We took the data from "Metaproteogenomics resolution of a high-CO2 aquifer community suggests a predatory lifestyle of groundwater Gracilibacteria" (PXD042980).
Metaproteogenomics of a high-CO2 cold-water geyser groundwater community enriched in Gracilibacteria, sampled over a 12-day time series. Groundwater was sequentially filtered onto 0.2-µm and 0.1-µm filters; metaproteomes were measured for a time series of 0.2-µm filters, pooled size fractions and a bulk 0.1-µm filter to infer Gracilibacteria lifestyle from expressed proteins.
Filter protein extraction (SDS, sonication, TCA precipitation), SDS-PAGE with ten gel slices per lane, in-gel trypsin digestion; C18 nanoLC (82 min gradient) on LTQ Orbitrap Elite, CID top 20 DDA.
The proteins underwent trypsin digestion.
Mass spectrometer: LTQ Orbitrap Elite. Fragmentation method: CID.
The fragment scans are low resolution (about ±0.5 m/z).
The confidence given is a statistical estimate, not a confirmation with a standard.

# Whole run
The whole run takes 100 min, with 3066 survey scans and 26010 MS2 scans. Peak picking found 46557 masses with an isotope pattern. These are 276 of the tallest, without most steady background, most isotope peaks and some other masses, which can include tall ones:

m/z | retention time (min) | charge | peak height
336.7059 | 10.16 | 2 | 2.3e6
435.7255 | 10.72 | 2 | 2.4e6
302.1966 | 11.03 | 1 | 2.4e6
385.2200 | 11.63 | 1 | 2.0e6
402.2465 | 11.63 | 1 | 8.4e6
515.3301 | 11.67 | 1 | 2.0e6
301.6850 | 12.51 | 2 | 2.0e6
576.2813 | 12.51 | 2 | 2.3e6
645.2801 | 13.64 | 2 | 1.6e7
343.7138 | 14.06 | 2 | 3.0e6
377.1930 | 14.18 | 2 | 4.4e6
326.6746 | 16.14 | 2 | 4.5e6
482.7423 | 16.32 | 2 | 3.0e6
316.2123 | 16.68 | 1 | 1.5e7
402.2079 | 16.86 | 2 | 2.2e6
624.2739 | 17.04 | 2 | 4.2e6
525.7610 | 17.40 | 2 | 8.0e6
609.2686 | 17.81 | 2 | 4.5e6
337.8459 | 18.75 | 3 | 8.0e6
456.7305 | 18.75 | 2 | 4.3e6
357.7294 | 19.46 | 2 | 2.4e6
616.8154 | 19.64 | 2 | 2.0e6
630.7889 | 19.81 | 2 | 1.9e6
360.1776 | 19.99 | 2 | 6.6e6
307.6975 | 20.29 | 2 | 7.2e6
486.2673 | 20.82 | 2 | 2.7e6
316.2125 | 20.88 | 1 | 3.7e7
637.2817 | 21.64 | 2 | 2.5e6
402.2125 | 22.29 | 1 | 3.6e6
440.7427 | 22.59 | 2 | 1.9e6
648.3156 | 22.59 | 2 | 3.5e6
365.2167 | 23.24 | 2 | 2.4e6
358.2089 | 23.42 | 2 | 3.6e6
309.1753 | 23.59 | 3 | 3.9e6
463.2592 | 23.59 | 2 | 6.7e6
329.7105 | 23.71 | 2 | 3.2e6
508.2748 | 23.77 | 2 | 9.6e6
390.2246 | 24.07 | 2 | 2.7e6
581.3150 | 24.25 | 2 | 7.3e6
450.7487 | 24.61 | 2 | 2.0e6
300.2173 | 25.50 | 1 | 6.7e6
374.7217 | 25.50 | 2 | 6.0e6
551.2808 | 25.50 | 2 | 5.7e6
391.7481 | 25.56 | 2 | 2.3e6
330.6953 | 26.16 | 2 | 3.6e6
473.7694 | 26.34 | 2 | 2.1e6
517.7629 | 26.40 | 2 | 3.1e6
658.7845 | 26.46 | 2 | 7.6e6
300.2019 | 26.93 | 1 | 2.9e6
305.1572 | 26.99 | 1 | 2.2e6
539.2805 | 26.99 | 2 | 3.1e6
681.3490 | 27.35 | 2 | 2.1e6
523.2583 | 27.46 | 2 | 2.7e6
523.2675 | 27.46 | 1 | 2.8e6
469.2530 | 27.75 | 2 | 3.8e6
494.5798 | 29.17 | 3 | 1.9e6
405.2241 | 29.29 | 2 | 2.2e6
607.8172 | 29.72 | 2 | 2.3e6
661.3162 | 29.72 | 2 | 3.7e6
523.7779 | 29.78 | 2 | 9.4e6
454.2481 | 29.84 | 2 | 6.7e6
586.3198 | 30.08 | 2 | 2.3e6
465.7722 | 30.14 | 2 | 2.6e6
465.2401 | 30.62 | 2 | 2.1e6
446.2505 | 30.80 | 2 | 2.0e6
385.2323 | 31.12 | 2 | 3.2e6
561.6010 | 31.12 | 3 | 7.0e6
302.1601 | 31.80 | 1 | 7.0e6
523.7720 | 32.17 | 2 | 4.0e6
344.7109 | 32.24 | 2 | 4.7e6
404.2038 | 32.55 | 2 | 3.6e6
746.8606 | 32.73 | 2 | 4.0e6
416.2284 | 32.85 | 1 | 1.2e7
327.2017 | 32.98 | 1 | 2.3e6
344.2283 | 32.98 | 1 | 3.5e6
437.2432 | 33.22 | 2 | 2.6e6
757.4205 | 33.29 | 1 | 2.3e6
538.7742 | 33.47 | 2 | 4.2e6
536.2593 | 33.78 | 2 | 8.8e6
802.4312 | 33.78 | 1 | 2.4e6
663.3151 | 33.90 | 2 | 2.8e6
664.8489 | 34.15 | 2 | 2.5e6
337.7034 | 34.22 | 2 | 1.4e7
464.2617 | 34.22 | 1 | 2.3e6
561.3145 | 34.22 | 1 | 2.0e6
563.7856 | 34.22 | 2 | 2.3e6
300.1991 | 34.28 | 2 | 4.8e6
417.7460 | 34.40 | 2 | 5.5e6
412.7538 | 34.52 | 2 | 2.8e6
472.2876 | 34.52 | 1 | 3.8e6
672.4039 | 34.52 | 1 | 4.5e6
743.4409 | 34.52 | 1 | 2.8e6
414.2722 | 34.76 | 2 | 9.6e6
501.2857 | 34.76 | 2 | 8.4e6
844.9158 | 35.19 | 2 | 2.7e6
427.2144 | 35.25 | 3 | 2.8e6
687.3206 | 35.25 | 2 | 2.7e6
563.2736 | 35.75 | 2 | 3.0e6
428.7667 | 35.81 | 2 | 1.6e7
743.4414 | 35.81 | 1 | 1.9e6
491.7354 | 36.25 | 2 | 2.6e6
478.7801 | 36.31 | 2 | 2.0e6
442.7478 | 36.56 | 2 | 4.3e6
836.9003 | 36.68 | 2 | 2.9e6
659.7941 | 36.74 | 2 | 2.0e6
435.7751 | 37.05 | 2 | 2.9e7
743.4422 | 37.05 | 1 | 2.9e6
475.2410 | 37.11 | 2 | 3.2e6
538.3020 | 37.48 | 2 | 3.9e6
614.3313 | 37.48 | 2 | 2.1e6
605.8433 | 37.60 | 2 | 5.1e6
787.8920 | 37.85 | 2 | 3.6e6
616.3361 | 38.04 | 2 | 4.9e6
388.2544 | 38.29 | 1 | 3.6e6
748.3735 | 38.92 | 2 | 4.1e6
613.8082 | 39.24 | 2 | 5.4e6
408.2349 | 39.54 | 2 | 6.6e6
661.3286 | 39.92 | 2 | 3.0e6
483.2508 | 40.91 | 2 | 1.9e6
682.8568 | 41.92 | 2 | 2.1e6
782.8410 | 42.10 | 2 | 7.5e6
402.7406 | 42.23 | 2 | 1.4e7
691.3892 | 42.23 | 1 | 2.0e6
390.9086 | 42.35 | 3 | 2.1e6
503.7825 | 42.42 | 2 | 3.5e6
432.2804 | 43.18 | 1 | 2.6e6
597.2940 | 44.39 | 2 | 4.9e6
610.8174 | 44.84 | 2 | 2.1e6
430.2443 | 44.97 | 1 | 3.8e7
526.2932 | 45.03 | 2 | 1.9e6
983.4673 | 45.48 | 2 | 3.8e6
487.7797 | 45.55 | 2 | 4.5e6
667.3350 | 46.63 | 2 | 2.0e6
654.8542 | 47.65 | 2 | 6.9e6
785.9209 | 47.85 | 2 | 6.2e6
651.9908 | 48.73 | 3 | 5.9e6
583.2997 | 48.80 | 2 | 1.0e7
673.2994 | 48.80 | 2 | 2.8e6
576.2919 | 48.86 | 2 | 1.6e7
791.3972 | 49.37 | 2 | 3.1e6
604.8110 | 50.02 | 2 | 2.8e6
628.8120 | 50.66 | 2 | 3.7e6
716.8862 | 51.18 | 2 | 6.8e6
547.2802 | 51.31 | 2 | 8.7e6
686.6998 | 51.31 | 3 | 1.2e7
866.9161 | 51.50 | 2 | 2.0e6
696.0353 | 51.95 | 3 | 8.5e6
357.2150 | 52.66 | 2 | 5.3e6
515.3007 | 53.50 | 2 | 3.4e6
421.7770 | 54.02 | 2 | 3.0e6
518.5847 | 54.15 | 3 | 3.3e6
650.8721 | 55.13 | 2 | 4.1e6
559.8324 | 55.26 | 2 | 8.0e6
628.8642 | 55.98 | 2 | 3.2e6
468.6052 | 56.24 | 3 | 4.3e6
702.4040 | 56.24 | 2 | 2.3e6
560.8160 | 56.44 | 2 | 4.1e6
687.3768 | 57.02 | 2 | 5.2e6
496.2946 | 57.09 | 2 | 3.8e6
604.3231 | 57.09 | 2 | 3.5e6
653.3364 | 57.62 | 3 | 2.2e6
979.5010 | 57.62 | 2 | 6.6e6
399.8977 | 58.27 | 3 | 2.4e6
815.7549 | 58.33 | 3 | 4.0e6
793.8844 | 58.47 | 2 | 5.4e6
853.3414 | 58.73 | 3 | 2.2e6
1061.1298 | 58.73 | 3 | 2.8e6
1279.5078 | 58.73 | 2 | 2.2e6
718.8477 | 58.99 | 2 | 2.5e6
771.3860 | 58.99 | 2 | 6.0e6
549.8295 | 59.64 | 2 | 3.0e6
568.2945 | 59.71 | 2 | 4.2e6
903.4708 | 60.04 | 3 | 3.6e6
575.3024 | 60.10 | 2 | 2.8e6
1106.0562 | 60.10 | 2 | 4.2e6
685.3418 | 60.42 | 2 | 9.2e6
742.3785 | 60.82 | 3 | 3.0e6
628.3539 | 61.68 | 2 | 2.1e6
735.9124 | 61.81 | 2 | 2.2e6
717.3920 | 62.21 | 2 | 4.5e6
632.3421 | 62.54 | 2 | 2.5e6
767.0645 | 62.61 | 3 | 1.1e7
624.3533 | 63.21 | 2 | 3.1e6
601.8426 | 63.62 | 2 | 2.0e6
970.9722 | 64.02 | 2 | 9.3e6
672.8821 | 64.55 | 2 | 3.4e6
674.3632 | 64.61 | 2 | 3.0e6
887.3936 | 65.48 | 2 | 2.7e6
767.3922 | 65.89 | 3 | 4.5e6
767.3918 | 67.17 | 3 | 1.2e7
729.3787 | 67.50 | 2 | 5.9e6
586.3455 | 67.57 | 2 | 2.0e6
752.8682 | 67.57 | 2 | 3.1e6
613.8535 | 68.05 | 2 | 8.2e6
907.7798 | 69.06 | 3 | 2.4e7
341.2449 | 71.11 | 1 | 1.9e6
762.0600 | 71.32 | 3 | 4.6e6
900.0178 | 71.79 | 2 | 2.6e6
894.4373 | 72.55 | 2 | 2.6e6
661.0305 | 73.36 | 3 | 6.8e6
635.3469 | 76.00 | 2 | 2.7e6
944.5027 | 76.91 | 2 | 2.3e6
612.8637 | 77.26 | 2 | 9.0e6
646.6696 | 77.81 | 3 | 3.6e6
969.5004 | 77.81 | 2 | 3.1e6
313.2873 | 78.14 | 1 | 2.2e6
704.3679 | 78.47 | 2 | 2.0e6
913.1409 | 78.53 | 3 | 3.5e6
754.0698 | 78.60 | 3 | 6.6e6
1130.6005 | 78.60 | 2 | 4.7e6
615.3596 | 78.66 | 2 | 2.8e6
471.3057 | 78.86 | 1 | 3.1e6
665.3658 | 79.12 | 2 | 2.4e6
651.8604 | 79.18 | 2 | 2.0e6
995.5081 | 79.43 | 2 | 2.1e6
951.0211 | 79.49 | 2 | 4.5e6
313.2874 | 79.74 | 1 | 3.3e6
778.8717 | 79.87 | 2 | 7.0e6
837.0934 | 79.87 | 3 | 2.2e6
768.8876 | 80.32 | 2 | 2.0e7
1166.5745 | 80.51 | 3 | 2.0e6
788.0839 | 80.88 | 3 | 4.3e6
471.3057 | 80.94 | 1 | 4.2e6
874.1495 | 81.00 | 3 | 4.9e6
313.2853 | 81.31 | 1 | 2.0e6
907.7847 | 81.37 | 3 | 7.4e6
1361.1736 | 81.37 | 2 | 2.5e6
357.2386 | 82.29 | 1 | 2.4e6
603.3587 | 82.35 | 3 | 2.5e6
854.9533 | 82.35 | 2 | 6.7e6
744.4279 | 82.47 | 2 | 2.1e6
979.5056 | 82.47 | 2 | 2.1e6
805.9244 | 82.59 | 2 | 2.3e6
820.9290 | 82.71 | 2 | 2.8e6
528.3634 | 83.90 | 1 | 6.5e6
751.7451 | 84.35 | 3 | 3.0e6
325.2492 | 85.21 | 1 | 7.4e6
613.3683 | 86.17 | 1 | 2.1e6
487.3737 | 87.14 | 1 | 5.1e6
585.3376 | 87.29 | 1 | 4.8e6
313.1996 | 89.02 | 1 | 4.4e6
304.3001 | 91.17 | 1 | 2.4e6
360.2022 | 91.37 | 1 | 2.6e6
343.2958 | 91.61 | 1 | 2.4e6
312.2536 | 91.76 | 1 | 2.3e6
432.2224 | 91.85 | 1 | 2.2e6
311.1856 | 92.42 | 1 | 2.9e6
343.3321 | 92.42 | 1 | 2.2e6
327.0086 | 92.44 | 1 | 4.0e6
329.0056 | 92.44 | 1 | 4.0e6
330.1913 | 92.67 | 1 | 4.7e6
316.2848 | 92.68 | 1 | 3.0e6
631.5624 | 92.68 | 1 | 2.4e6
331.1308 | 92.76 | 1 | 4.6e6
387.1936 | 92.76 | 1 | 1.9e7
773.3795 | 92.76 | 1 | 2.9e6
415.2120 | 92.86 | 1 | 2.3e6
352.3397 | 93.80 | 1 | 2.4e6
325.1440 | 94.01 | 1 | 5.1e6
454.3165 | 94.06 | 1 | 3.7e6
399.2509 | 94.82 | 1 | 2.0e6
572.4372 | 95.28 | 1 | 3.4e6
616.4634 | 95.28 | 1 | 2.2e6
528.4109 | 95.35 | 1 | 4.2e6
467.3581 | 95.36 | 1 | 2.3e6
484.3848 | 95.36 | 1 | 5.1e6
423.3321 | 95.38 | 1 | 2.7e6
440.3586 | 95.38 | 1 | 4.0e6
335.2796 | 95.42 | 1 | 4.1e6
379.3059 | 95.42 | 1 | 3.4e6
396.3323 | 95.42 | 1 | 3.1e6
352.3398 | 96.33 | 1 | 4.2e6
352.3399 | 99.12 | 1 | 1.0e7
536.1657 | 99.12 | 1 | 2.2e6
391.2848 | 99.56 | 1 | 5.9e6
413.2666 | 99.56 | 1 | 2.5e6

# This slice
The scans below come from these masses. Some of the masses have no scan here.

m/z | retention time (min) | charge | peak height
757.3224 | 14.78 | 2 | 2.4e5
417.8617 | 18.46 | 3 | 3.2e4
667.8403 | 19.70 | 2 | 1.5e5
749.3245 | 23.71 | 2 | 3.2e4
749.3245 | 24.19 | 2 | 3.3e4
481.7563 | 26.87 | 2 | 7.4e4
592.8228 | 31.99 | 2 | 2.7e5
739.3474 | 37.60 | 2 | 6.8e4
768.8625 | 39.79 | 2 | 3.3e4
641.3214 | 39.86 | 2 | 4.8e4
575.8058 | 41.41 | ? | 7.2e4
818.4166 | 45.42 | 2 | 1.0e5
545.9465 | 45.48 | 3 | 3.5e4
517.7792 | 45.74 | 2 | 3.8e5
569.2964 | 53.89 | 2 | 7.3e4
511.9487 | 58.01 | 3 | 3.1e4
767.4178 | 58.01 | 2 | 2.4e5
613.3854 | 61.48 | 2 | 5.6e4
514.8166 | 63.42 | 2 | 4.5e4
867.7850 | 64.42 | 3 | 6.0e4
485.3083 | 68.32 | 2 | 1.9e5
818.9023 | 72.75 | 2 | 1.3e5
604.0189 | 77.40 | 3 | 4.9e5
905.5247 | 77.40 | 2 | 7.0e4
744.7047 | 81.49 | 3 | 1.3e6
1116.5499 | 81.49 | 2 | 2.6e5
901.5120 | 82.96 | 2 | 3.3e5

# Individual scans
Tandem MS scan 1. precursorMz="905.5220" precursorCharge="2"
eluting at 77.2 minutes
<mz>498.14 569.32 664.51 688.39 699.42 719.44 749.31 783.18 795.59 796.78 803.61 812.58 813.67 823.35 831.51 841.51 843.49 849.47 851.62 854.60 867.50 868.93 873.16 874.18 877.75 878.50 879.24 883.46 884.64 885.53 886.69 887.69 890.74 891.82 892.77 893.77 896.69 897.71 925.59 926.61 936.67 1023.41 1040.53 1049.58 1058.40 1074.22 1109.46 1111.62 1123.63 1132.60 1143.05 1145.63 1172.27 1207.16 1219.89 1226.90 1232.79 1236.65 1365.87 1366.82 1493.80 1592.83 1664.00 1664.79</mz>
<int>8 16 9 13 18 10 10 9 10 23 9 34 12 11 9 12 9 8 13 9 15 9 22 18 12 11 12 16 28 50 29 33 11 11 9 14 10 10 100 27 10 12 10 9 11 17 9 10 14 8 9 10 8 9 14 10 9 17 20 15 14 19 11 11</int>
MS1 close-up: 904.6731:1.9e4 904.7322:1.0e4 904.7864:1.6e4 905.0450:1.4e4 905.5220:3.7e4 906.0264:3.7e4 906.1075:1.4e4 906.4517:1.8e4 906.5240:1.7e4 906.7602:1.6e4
First choice: ISNIRDLLPTLEQVAK (0.99)
Ions assigned:
b_6	699.42
b_7-NH3	795.59
b_7	812.58
b_7 13C	813.67
y_8-H2O	867.50
y_8	885.53
y_8 13C	886.69
parent-H2O++	896.69
b_8	925.59
b_8 13C	926.61
y_10	1111.62
b_10	1123.63
y_11	1226.90
b_11	1236.65
b_12	1365.87
b_12 13C	1366.82
b_13	1493.80
b_14	1592.83
b_15	1664.00

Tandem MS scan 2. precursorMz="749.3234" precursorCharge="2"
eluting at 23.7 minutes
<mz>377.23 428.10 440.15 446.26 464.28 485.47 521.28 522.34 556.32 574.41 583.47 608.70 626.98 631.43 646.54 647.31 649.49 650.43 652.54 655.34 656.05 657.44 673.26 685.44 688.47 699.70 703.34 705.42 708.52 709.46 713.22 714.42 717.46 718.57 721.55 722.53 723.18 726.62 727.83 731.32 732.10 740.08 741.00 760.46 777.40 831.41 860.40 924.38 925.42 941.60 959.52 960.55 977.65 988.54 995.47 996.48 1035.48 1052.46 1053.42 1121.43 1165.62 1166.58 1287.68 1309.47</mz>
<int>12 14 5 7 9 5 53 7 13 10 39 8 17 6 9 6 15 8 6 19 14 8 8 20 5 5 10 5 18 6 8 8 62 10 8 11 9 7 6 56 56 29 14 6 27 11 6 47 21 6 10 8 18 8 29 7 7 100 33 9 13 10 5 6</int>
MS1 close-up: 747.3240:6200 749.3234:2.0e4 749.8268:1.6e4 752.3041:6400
First choice: GMGSLGAM(+15.99)QQGSSDR (0.99)
Ions assigned:
y_3	377.23
y_4	464.28
y_5	521.28
y_5 13C	522.34
b_7-H2O	556.32
b_7	574.41
y_11++	583.47
y_12++	626.98
y_6-H2O	631.43
y_13++	655.34
b_8-H2O	703.34
y_7-NH3	760.46
y_7	777.40
b_9-H2O	831.41
y_8	924.38
y_8 13C	925.42
b_10-H2O	959.52
y_9	995.47
y_9 13C	996.48
y_10-NH3	1035.48
y_10	1052.46
y_10 13C	1053.42
b_12	1121.43
y_11	1165.62
y_11 13C	1166.58

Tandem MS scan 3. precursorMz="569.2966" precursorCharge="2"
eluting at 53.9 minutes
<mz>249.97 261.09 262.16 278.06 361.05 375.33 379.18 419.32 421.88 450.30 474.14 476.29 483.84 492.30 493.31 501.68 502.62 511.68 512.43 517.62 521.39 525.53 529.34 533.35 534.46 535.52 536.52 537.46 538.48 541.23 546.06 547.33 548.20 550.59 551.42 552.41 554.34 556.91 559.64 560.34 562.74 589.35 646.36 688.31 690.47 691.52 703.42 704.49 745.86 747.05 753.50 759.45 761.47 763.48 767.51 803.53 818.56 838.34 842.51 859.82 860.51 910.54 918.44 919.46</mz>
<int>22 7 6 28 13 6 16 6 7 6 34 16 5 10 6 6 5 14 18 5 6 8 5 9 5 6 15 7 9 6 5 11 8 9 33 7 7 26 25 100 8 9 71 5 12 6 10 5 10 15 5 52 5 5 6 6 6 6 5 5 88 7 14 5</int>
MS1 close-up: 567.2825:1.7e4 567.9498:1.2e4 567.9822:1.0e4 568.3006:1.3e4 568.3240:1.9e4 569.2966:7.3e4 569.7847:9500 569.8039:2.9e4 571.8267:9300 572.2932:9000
First choice: NYTIGDVLSR (0.50) / NYTIGDVISR (0.50)
Ions assigned, assuming the first:
b_2-NH3	261.09
y_2	262.16
b_2	278.06
y_3	375.33
b_3	379.18
y_4 or b_4-H2O	474.14
b_4	492.30
y_9++	512.43
parent-H2O++	560.34
y_5	589.35
y_6	646.36
y_7	759.45
b_7	763.48
y_8-H2O	842.51
y_8	860.51

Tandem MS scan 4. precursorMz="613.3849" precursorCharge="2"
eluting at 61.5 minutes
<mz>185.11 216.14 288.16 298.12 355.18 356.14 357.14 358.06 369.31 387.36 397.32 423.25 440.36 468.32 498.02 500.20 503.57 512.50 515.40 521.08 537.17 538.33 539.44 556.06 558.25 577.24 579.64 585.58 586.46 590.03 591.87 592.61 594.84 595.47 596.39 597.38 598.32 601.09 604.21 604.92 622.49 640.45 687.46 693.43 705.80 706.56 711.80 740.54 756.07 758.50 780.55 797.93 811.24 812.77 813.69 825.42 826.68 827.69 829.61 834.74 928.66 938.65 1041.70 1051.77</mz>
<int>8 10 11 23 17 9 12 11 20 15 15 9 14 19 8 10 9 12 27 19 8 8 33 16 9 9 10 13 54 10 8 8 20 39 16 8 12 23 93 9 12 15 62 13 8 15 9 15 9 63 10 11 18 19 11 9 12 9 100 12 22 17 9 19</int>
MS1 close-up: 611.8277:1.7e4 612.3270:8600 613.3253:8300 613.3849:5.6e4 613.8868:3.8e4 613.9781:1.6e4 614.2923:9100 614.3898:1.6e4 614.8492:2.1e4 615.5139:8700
First choice: LALVAATAQVLR (0.99)
Ions assigned:
b_2	185.11
y_2	288.16
y_3-H2O or a_4	369.31
y_3	387.36
b_4	397.32
a_5	440.36
b_5	468.32
y_4	515.40
b_6	539.44
y_5	586.46
parent-H2O++	604.21
b_7-H2O	622.49
b_7	640.45
y_6	687.46
b_8-H2O	693.43
y_7-H2O	740.54
y_7	758.50
y_8	829.61
y_9	928.66
b_10	938.65
y_10	1041.70
b_11	1051.77

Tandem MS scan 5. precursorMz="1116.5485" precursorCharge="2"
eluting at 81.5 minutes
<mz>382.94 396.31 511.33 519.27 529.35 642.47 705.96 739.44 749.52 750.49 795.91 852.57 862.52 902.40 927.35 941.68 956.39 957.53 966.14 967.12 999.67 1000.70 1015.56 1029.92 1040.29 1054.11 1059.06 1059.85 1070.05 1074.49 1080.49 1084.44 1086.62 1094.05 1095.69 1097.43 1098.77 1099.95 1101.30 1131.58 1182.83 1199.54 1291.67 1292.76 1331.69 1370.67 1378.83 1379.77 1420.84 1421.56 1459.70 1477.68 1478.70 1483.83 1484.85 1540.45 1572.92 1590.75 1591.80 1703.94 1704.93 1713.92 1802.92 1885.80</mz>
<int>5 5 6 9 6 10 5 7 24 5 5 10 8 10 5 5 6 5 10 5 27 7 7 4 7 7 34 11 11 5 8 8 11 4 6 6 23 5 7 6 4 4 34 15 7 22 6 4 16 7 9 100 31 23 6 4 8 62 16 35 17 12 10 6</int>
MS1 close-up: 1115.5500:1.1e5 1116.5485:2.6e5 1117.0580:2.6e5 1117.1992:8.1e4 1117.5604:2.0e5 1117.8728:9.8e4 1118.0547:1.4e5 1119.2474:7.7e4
First choice: DSVGAVILGEYEHITEGDTVK (0.90)
Ions assigned:
b_6-H2O	511.33
y_5	519.27
b_6	529.35
b_7	642.47
y_13++	739.44
y_7	749.52
y_7 13C	750.49
y_14++	795.91
y_15++	852.57
y_8	862.52
y_16++	902.40
b_10	941.68
y_18++	966.14
y_9	999.67
y_9 13C	1000.70
y_19++	1015.56
y_20++	1059.06
b_11-H2O	1086.62
y_11	1291.67
y_11 13C	1292.76
b_13	1370.67
y_12	1420.84
y_13-H2O	1459.70
y_13	1477.68
y_13 13C	1478.70
b_14	1483.83
b_14 13C	1484.85
y_14-H2O	1572.92
y_14	1590.75
y_14 13C	1591.80
y_15	1703.94
y_15 13C	1704.93
b_16	1713.92
y_16	1802.92
b_18	1885.80

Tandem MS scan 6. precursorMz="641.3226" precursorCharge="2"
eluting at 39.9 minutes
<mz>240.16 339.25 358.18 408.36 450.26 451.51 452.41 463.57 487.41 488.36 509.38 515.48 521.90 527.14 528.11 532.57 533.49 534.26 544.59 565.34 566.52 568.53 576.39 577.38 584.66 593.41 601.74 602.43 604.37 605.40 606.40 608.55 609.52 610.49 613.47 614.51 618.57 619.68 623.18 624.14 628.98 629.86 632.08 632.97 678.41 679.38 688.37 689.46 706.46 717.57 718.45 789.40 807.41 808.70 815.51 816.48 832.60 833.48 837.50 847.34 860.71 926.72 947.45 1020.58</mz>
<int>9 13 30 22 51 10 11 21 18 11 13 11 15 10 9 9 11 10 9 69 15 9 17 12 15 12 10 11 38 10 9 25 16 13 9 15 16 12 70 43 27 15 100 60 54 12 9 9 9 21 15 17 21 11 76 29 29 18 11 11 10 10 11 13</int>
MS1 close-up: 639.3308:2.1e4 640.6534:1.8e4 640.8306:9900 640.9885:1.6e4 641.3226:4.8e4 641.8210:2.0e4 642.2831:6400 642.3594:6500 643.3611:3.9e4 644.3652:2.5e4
First choice: (-17.03)-QQVQHIDFQR (0.95)
Ions assigned:
b_2	240.16
b_3	339.25
y_3 or b_4-NH3	450.26
y_8++	521.90
y_4	565.34
y_4 13C	566.52
b_5	604.37
b_5 13C	605.40
parent-H2O++	632.08
y_5	678.41
y_5 13C	679.38
b_6	717.57
y_6	815.51
y_6 13C	816.48
b_7	832.60
b_7 13C	833.48

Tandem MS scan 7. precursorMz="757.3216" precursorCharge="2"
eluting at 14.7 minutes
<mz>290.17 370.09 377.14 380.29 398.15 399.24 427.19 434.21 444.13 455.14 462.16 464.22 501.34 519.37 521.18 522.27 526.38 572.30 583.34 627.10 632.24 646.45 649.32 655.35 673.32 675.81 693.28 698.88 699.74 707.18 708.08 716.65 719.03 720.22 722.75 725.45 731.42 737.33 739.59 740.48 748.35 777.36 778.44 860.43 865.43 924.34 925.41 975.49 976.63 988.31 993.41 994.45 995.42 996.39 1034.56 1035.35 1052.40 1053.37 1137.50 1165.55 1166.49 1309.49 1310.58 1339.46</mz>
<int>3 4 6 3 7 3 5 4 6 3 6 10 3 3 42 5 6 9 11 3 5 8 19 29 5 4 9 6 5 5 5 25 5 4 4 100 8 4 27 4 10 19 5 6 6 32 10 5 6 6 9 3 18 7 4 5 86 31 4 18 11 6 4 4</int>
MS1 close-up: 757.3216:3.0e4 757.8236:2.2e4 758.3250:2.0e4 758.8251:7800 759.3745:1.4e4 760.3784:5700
Relative to scan 2, this peptide measures about 16.00 Da heavier. Shared peaks include that scan's y_5, y_7, y_8, y_9, y_10, y_11, y_11++ and y_13++. Moved by the same mass: that scan's b_12 to 1137.50.
First choice: GM(+15.99)GSLGAM(+15.99)QQGSSDR (0.99)
Ions assigned:
y_2	290.17
y_3	377.14
a_5	434.21
b_5-H2O	444.13
b_5	462.16
y_4	464.22
b_6-H2O	501.34
b_6	519.37
y_5	521.18
y_5 13C	522.27
b_7-H2O	572.30
y_11++	583.34
y_6-NH3	632.24
y_6	649.32
y_13++	655.35
b_8	737.33
parent-H2O++	748.35
y_7	777.36
y_7 13C	778.44
b_9	865.43
y_8	924.34
y_8 13C	925.41
b_10-H2O	975.49
b_10	993.41
b_10 13C	994.45
y_9	995.42
y_9 13C	996.39
y_10-NH3	1035.35
y_10	1052.40
y_10 13C	1053.37
b_12	1137.50
y_11	1165.55
y_11 13C	1166.49
y_13	1309.49
y_13 13C	1310.58
b_14	1339.46

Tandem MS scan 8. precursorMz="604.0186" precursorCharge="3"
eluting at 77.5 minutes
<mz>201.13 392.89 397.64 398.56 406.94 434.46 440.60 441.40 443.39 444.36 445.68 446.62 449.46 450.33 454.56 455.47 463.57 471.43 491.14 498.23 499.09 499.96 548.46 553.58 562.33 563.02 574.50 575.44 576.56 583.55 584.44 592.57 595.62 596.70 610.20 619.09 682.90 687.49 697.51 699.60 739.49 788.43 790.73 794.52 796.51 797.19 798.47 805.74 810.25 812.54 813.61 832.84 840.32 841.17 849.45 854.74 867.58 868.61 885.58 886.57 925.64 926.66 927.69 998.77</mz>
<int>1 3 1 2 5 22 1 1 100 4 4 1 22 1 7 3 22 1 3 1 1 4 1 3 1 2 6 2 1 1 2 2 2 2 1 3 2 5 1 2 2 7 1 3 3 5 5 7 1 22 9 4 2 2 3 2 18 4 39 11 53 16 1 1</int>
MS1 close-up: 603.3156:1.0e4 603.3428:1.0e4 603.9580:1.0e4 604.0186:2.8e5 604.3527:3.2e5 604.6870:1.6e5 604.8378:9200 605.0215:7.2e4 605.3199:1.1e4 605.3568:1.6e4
The same neutral mass as scan 1, in a different charge state and at about the same time. The peaks in common include that scan's b_7, b_8 and y_8.
First choice: ISNIRDLLPTLEQVAK (0.99)
Ions assigned:
b_7++	406.94
y_8-H2O++	434.46
y_8++	443.39
b_8++	463.57
y_9++	499.96
y_5	574.50
y_5 13C	575.44
b_11++	619.09
y_6	687.49
y_7	788.43
b_7-H2O	794.52
y_14++	805.74
b_7	812.54
b_7 13C	813.61
y_8-H2O	867.58
y_8-H2O 13C	868.61
y_8	885.58
y_8 13C	886.57
b_8	925.64
b_8 13C	926.66

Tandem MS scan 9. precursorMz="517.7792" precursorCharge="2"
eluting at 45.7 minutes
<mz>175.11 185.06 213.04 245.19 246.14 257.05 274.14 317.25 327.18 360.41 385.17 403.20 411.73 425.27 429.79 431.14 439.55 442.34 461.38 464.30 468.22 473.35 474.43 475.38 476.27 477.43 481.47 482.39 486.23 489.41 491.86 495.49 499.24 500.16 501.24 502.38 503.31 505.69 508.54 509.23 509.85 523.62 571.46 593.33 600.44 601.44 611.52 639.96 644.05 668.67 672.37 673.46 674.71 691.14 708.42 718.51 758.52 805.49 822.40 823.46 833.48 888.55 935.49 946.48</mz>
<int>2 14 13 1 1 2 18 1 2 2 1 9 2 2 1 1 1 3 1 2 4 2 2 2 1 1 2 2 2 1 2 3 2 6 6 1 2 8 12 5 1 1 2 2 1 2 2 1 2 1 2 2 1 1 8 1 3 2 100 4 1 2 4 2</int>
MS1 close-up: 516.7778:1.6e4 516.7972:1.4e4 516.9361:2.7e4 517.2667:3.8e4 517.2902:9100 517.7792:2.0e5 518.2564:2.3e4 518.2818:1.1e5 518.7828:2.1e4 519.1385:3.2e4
First choice: VINDEFGLK (0.99)
Ions assigned:
a_2	185.06
b_2	213.04
y_7++	411.73
b_4	442.34
y_8++	468.22
parent-H2O++	508.54
y_5	593.33
y_6	708.42
y_7	822.40
y_7 13C	823.46
y_8	935.49

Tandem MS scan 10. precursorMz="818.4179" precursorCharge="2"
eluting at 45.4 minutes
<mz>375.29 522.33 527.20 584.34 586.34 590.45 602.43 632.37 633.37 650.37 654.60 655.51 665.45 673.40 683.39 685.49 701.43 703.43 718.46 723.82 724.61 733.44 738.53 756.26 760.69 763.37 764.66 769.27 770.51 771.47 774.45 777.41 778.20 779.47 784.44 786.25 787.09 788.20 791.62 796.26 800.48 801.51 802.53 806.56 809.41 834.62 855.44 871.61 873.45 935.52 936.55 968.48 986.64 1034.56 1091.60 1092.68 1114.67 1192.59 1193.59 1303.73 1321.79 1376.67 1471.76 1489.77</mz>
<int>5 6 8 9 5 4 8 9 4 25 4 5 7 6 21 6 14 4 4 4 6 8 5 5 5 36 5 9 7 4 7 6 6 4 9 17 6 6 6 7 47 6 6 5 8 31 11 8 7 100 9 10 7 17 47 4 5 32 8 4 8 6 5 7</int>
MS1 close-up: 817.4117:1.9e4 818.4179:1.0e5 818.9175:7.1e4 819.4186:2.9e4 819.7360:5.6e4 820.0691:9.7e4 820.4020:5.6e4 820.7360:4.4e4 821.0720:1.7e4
First choice: VAGSDTGITALQM(+15.99)DIK (0.99)
Ions assigned:
y_3	375.29
y_4	522.33
y_5-H2O	632.37
y_5	650.37
a_8	673.40
b_8-H2O	683.39
b_8	701.43
y_14++	733.44
y_6	763.37
y_15++	769.27
a_9	774.45
b_9-H2O	784.44
b_9	802.53
y_7	834.62
b_10-H2O	855.44
b_10	873.45
y_8	935.52
y_8 13C	936.55
b_11-H2O	968.48
b_11	986.64
b_12	1114.67
y_12-H2O	1303.73
y_12	1321.79
b_14	1376.67
b_15-H2O	1471.76
b_15	1489.77

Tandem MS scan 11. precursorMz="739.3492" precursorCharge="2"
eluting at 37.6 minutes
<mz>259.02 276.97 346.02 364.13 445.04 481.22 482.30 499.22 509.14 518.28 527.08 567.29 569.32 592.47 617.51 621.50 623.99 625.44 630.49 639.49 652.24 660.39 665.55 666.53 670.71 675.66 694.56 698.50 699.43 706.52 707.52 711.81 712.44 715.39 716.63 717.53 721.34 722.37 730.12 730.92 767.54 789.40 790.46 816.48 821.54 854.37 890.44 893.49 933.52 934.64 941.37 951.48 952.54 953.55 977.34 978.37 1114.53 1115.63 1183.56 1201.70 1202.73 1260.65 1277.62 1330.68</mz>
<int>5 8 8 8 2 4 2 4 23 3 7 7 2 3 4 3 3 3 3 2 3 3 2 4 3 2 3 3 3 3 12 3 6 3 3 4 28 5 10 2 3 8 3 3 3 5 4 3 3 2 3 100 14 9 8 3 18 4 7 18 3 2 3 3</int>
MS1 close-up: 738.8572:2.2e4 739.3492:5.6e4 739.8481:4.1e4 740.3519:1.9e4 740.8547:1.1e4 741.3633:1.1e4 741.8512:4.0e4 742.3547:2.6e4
First choice: M(+15.99)ESYPSTVSYVAK (0.99)
Ions assigned:
b_2-H2O	259.02
b_2	276.97
b_3-H2O	346.02
b_3	364.13
a_4	499.22
b_4-H2O	509.14
b_4	527.08
y_5	567.29
parent-H2O++	730.12
y_8	854.37
y_9-H2O	933.52
y_9	951.48
y_9 13C	952.54
y_10	1114.53
y_10 13C	1115.63
y_11-H2O	1183.56
y_11	1201.70
y_11 13C	1202.73
b_11	1260.65
y_12	1330.68

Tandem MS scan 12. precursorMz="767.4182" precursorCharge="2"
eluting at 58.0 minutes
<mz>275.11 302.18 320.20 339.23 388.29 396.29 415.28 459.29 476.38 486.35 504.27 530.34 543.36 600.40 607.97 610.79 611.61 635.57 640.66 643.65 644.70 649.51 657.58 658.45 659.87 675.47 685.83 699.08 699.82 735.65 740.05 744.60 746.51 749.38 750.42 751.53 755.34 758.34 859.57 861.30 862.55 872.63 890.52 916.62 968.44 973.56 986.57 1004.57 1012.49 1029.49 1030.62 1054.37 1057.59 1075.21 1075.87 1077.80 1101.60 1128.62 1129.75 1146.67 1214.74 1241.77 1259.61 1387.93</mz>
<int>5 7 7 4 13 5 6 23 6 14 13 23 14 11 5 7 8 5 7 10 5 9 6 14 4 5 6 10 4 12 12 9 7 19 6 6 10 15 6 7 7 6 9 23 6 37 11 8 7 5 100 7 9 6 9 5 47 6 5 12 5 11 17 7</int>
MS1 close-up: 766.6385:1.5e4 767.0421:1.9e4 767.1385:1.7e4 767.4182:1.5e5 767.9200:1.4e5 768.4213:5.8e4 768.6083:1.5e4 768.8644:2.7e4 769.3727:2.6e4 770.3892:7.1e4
First choice: AFTLAGGGDTIAAIQK (0.99)
Ions assigned:
y_2	275.11
b_3-H2O	302.18
b_3	320.20
y_3	388.29
b_4-H2O	415.28
y_4	459.29
a_5	476.38
b_5-H2O	486.35
b_5	504.27
y_5	530.34
b_6-H2O	543.36
b_7-H2O	600.40
y_13++	607.97
y_14-H2O++	649.51
y_14++	658.45
b_8	675.47
y_7	744.60
parent-H2O++	758.34
y_8	859.57
y_9	916.62
y_10	973.56
b_11-H2O	986.57
b_11	1004.57
y_11-H2O	1012.49
y_11	1030.62
b_12-H2O	1057.59
y_12	1101.60
b_13-H2O	1128.62
b_13-H2O 13C	1129.75
b_13	1146.67
y_13	1214.74
b_14-H2O	1241.77
b_14	1259.61

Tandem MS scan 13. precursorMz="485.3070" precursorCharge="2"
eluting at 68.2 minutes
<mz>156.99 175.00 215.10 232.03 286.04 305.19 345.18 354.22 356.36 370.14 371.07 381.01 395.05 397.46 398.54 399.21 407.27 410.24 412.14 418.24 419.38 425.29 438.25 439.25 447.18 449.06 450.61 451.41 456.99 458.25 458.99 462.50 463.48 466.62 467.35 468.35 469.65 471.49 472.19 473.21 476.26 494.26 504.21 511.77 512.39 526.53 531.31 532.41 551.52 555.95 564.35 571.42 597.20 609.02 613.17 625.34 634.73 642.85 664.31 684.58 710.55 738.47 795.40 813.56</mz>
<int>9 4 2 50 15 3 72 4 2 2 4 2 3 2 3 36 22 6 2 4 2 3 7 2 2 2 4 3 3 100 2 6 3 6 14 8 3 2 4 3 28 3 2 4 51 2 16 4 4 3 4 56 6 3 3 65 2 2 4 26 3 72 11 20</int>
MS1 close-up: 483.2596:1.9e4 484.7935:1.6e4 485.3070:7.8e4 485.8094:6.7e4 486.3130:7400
First choice: GVELILLGR (0.99)
Ions assigned:
b_2	156.99
y_1	175.00
y_2-NH3	215.10
y_2	232.03
b_3	286.04
y_3	345.18
b_4	399.21
y_7++	407.27
y_4	458.25
parent-H2O++	476.26
b_5-H2O	494.26
b_5	512.39
y_5	571.42
b_6	625.34
y_6	684.58
b_7	738.47
b_8	795.40
y_7	813.56

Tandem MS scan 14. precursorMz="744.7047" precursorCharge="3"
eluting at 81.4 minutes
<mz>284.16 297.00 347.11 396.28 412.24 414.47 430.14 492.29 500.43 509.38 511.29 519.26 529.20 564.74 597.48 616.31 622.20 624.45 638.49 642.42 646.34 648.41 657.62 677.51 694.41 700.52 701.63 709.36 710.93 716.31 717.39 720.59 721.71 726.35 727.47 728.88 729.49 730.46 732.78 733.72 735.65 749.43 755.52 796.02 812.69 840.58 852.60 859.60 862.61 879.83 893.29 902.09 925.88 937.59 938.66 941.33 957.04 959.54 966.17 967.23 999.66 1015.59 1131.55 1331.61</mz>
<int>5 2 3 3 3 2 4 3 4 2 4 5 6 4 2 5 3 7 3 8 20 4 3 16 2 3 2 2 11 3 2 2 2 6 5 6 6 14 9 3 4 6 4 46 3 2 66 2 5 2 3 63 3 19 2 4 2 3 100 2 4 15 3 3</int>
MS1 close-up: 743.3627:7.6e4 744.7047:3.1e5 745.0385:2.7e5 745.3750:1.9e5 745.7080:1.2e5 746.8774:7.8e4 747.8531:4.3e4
Same neutral mass as scan 5, in a different charge state and at about the same time. The peaks in common include scan 5's y_7, y_8, y_9, y_14++, y_15++, y_16++, y_18++ and y_19++.
First choice: DSVGAVILGEYEHITEGDTVK (0.99)
Ions assigned:
b_3-H2O	284.16
y_3	347.11
b_5-H2O	412.24
b_5	430.14
b_6-H2O	511.29
y_5	519.26
b_6	529.20
b_7-H2O	624.45
b_7	642.42
y_11++	646.34
y_6	648.41
y_12++	710.93
y_13-H2O++	730.46
y_7	749.43
b_8	755.52
y_14++	796.02
y_15++	852.60
y_8	862.61
y_16++	902.09
y_17++	937.59
y_18++	966.17
y_9	999.66
y_19++	1015.59

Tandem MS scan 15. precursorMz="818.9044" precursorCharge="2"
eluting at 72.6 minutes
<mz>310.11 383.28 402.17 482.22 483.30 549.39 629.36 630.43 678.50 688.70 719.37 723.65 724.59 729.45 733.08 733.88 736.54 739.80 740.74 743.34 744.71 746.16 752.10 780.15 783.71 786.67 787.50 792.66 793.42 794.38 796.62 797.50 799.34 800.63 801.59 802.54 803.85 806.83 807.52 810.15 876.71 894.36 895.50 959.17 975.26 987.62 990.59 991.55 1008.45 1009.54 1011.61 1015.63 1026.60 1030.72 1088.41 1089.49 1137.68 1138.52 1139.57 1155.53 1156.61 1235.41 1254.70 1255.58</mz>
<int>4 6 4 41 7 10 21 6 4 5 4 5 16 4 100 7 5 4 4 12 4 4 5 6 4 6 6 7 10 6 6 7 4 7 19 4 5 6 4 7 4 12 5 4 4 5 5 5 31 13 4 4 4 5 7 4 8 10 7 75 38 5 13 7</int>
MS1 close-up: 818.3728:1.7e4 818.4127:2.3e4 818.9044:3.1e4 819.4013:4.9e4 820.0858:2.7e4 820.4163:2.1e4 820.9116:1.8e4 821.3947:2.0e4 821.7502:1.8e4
First choice: GDPLVFNTDEFLNR (0.99)
Ions assigned:
b_4	383.28
y_3	402.17
b_5	482.22
b_5 13C	483.30
y_4	549.39
b_6	629.36
b_6 13C	630.43
y_12++	733.08
b_7	743.34
y_6	793.42
y_6 13C	794.38
y_7	894.36
y_7 13C	895.50
y_8	1008.45
y_8 13C	1009.54
b_10	1088.41
b_10 13C	1089.49
y_9-NH3	1138.52
y_9-NH3 13C	1139.57
y_9	1155.53
y_9 13C	1156.61
y_10	1254.70
y_10 13C	1255.58

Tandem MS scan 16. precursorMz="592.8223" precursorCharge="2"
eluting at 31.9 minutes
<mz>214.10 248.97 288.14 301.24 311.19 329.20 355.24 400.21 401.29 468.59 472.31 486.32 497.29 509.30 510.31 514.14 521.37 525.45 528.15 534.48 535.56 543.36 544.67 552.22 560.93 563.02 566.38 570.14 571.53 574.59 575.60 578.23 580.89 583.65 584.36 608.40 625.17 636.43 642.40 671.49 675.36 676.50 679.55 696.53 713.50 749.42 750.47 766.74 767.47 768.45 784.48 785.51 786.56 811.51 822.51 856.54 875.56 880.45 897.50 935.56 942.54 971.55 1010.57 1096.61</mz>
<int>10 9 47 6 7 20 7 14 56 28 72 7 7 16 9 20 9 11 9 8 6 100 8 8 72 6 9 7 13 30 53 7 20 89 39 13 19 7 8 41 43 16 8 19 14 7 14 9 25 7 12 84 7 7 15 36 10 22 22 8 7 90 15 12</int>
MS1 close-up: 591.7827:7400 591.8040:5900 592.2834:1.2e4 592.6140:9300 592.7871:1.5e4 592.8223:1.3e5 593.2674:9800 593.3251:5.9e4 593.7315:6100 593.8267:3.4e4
First choice: VNDANQAAILR (0.99)
Ions assigned:
b_2	214.10
y_2	288.14
a_3	301.24
b_3-H2O	311.19
b_3	329.20
b_4	400.21
y_3	401.29
y_4	472.31
b_5-NH3	497.29
b_5	514.14
y_10-H2O++	534.48
y_5	543.36
parent-H2O++	583.65
b_6	642.40
y_6	671.49
y_7-H2O or b_8-NH3	767.47
b_8	784.48
y_7	785.51
y_7 13C	786.56
y_8	856.54
b_9-NH3	880.45
b_9	897.50
y_9	971.55
b_10	1010.57

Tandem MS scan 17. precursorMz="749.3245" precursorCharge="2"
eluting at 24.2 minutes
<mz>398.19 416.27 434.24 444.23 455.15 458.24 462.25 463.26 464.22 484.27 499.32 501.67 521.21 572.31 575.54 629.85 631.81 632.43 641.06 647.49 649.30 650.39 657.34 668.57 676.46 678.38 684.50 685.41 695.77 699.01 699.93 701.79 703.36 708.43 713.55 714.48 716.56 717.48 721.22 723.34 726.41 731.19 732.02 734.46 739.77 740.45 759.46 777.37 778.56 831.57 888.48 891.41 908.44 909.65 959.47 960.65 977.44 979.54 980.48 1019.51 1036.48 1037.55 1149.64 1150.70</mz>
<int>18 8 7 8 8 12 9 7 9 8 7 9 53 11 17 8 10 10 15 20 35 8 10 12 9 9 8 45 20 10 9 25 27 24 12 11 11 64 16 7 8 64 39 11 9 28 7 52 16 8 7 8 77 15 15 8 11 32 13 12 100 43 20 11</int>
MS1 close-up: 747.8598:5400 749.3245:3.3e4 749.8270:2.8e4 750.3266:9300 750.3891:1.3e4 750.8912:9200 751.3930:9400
The same precursor as scan 2. A modification may sit on another residue here, which would move the fragments between the two sites. Recurring here: scan 2's y_4, y_5 and y_7.
First choice: GM(+15.99)GSLGAMQQGSSDR (0.99)
Ions assigned:
a_5	434.24
b_5-H2O	444.23
b_5	462.25
y_4	464.22
y_5	521.21
b_7-H2O	572.31
y_11++	575.54
y_13++	647.49
y_6	649.30
y_6 13C	650.39
b_8-H2O	703.36
b_8 or y_14++	721.22
parent-H2O++	740.45
y_7-H2O	759.46
y_7	777.37
y_7 13C	778.56
y_8-NH3	891.41
y_8	908.44
b_10-H2O	959.47
b_10-H2O 13C	960.65
b_10	977.44
y_9	979.54
y_9 13C	980.48
y_10	1036.48
y_10 13C	1037.55
y_11	1149.64
y_11 13C	1150.70

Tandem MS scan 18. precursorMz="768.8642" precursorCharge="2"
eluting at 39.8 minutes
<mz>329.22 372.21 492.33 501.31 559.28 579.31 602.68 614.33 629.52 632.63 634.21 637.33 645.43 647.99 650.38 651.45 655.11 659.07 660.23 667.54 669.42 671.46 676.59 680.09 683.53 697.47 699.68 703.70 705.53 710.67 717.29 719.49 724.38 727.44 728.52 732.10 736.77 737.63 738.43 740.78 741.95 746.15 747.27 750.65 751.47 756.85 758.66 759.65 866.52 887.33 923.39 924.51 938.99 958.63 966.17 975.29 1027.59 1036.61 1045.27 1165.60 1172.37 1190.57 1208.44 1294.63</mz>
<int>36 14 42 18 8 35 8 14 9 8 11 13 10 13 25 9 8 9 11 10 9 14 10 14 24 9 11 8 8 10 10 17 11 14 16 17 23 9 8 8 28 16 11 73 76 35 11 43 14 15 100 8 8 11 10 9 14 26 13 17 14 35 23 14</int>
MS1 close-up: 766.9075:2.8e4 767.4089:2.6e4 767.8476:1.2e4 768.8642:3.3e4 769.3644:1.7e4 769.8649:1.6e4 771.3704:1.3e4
First choice: IEEELGDTASYPGR (0.99)
Ions assigned:
y_3	329.22
b_3	372.21
y_4	492.33
b_4	501.31
y_5	579.31
b_5	614.33
y_12++	647.99
y_6	650.38
y_6 13C	651.45
b_6	671.46
y_7	751.47
parent-H2O++	759.65
y_8	866.52
b_8	887.33
y_9	923.39
y_9 13C	924.51
b_10-H2O	1027.59
y_10	1036.61
y_11	1165.60
b_11-H2O	1190.57
b_11	1208.44
y_12	1294.63

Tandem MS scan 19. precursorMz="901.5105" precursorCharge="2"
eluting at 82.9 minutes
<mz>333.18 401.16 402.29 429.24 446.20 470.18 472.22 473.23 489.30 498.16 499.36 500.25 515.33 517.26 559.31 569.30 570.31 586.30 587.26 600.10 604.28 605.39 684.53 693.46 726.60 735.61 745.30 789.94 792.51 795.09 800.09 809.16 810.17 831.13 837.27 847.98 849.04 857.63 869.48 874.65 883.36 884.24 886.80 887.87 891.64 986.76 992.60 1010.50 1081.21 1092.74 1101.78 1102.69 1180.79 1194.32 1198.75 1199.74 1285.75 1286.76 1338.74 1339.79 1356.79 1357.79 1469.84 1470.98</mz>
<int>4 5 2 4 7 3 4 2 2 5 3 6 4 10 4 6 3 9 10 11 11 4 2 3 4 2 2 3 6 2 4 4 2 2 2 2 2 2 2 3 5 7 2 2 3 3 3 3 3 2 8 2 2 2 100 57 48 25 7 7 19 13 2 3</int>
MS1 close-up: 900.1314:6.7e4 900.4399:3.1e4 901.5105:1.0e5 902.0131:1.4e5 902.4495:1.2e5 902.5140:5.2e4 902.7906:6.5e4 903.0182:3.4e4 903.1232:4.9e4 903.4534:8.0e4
First choice: ANFLASPPLVVAYAIAGK (0.99)
Ions assigned:
b_3	333.18
b_4-NH3	429.24
b_4	446.20
a_5	489.30
b_5-NH3	500.25
b_5	517.26
b_6-H2O	586.30
b_6-NH3	587.26
y_12++	600.10
b_6	604.28
y_7	693.46
y_15++	735.61
y_8	792.51
y_16++	809.16
y_9	891.64
b_10-H2O	992.60
b_10	1010.50
y_11	1101.78
y_11 13C	1102.69
y_12	1198.75
y_12 13C	1199.74
y_13	1285.75
y_13 13C	1286.76
y_14-H2O	1338.74
y_14	1356.79
y_14 13C	1357.79
y_15	1469.84

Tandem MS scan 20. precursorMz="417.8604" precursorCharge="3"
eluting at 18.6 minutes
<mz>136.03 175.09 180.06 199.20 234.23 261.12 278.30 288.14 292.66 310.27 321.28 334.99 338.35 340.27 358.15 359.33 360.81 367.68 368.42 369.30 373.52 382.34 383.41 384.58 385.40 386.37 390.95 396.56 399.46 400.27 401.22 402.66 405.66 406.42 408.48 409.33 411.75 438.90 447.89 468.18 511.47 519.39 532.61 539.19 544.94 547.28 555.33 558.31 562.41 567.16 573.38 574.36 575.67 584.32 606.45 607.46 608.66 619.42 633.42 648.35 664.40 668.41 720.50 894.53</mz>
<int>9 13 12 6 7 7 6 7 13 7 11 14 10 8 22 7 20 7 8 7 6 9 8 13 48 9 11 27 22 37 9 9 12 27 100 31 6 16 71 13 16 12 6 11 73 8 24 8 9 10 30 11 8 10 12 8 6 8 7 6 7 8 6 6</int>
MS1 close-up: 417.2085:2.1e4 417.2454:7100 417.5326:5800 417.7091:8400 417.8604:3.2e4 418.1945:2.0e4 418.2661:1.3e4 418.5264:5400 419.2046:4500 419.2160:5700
First choice: YGHPELSM(+15.99)SSK (0.99)
Ions assigned:
imm. Y	136.03
y_2	234.23
y_5++	278.30
b_5++	292.66
y_3	321.28
y_6++	334.99
b_3	358.15
b_3 13C	359.33
y_7++	399.46
y_8-H2O++	438.90
y_8++	447.89
y_4	468.18
y_10++	544.94
y_5	555.33
b_5	584.32
y_6	668.41
y_8	894.53

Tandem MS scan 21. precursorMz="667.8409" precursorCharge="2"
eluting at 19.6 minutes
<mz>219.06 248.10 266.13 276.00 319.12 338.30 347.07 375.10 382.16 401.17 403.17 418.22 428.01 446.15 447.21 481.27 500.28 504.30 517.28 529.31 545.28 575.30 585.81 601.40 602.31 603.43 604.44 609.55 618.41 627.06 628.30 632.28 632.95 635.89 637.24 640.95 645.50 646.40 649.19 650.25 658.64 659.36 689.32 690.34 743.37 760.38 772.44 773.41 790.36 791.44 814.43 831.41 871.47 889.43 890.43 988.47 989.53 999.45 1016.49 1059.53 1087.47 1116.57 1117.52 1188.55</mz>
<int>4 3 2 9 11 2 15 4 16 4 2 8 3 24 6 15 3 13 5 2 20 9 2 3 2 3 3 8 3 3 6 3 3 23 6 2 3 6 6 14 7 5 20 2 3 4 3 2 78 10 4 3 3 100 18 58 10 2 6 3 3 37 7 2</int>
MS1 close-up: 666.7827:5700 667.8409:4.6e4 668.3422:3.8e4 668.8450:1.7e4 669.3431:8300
First choice: no confident match

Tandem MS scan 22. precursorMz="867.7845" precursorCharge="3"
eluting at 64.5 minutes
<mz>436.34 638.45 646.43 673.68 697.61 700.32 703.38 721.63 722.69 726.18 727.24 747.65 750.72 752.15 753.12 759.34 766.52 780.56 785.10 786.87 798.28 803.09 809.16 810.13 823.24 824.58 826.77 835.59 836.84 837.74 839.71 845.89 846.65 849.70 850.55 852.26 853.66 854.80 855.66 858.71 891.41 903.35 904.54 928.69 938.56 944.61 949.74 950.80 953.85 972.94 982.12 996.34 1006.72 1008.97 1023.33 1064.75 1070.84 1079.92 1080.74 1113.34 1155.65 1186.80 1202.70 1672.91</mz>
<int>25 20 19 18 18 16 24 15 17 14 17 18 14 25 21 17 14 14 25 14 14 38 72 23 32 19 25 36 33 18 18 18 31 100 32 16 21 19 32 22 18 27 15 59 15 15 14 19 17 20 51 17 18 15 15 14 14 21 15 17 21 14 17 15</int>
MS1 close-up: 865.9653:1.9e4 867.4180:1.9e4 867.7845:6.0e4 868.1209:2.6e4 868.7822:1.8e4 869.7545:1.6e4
First choice: VIYYVGPVDPVGDEAVGPAGPTTATR (0.90)
Ions assigned:
y_9++	436.34
b_5	638.45
y_6	646.43
y_15++	700.32
y_7	703.38
y_18++	855.66
b_8	891.41
y_10	928.69
b_9	1006.72
b_11	1202.70

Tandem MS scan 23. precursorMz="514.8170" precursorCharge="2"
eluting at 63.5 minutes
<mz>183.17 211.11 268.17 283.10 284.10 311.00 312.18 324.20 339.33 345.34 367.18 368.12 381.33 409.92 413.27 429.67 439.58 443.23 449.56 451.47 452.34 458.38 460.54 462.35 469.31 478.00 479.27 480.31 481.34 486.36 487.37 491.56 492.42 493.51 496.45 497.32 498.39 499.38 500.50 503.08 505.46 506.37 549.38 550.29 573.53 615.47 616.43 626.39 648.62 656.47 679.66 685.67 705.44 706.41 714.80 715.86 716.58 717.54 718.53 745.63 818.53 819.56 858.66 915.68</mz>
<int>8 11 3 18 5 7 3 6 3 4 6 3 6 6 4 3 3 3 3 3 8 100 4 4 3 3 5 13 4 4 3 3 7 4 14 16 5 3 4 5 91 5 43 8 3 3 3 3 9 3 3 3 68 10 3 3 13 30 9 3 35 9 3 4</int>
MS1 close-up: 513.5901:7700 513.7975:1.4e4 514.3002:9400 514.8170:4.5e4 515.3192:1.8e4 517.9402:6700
First choice: LPIGVGFGIR (0.50) / LPLGVGFGIR (0.50)
Ions assigned, assuming the first:
a_2	183.17
b_2	211.11
b_3	324.20
y_3	345.34
b_4	381.33
a_5	452.34
y_9++	458.38
b_5-H2O	462.35
b_5	480.31
b_5 13C	481.34
y_4	492.42
parent-H2O++	505.46
y_5	549.38
y_5 13C	550.29
y_6	648.62
a_7	656.47
y_7	705.44
y_7 13C	706.41
y_8	818.53
y_8 13C	819.56
y_9	915.68

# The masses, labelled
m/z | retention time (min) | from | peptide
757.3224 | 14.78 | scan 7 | GM(+15.99)GSLGAM(+15.99)QQGSSDR
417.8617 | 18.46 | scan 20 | YGHPELSM(+15.99)SSK
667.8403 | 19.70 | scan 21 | no label
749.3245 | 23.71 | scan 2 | GMGSLGAM(+15.99)QQGSSDR
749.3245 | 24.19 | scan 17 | GM(+15.99)GSLGAMQQGSSDR
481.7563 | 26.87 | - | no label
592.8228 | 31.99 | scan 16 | VNDANQAAILR
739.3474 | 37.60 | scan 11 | M(+15.99)ESYPSTVSYVAK
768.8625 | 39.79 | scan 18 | IEEELGDTASYPGR
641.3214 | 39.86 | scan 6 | (-17.03)-QQVQHIDFQR
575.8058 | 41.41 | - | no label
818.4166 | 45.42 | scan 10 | VAGSDTGITALQM(+15.99)DIK
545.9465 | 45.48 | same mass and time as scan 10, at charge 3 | VAGSDTGITALQM(+15.99)DIK
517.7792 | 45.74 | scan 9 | VINDEFGLK
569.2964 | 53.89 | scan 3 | NYTIGDVLSR (I or L uncertain)
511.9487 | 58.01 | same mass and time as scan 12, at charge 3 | AFTLAGGGDTIAAIQK
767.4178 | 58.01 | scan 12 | AFTLAGGGDTIAAIQK
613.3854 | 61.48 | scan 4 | LALVAATAQVLR
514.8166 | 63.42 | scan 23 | LPIGVGFGIR (I or L uncertain)
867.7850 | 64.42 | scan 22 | VIYYVGPVDPVGDEAVGPAGPTTATR
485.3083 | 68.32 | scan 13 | GVELILLGR
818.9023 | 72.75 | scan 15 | GDPLVFNTDEFLNR
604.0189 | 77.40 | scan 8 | ISNIRDLLPTLEQVAK
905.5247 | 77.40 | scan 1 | ISNIRDLLPTLEQVAK
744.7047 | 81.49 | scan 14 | DSVGAVILGEYEHITEGDTVK
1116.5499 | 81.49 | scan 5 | DSVGAVILGEYEHITEGDTVK
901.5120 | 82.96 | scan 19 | ANFLASPPLVVAYAIAGK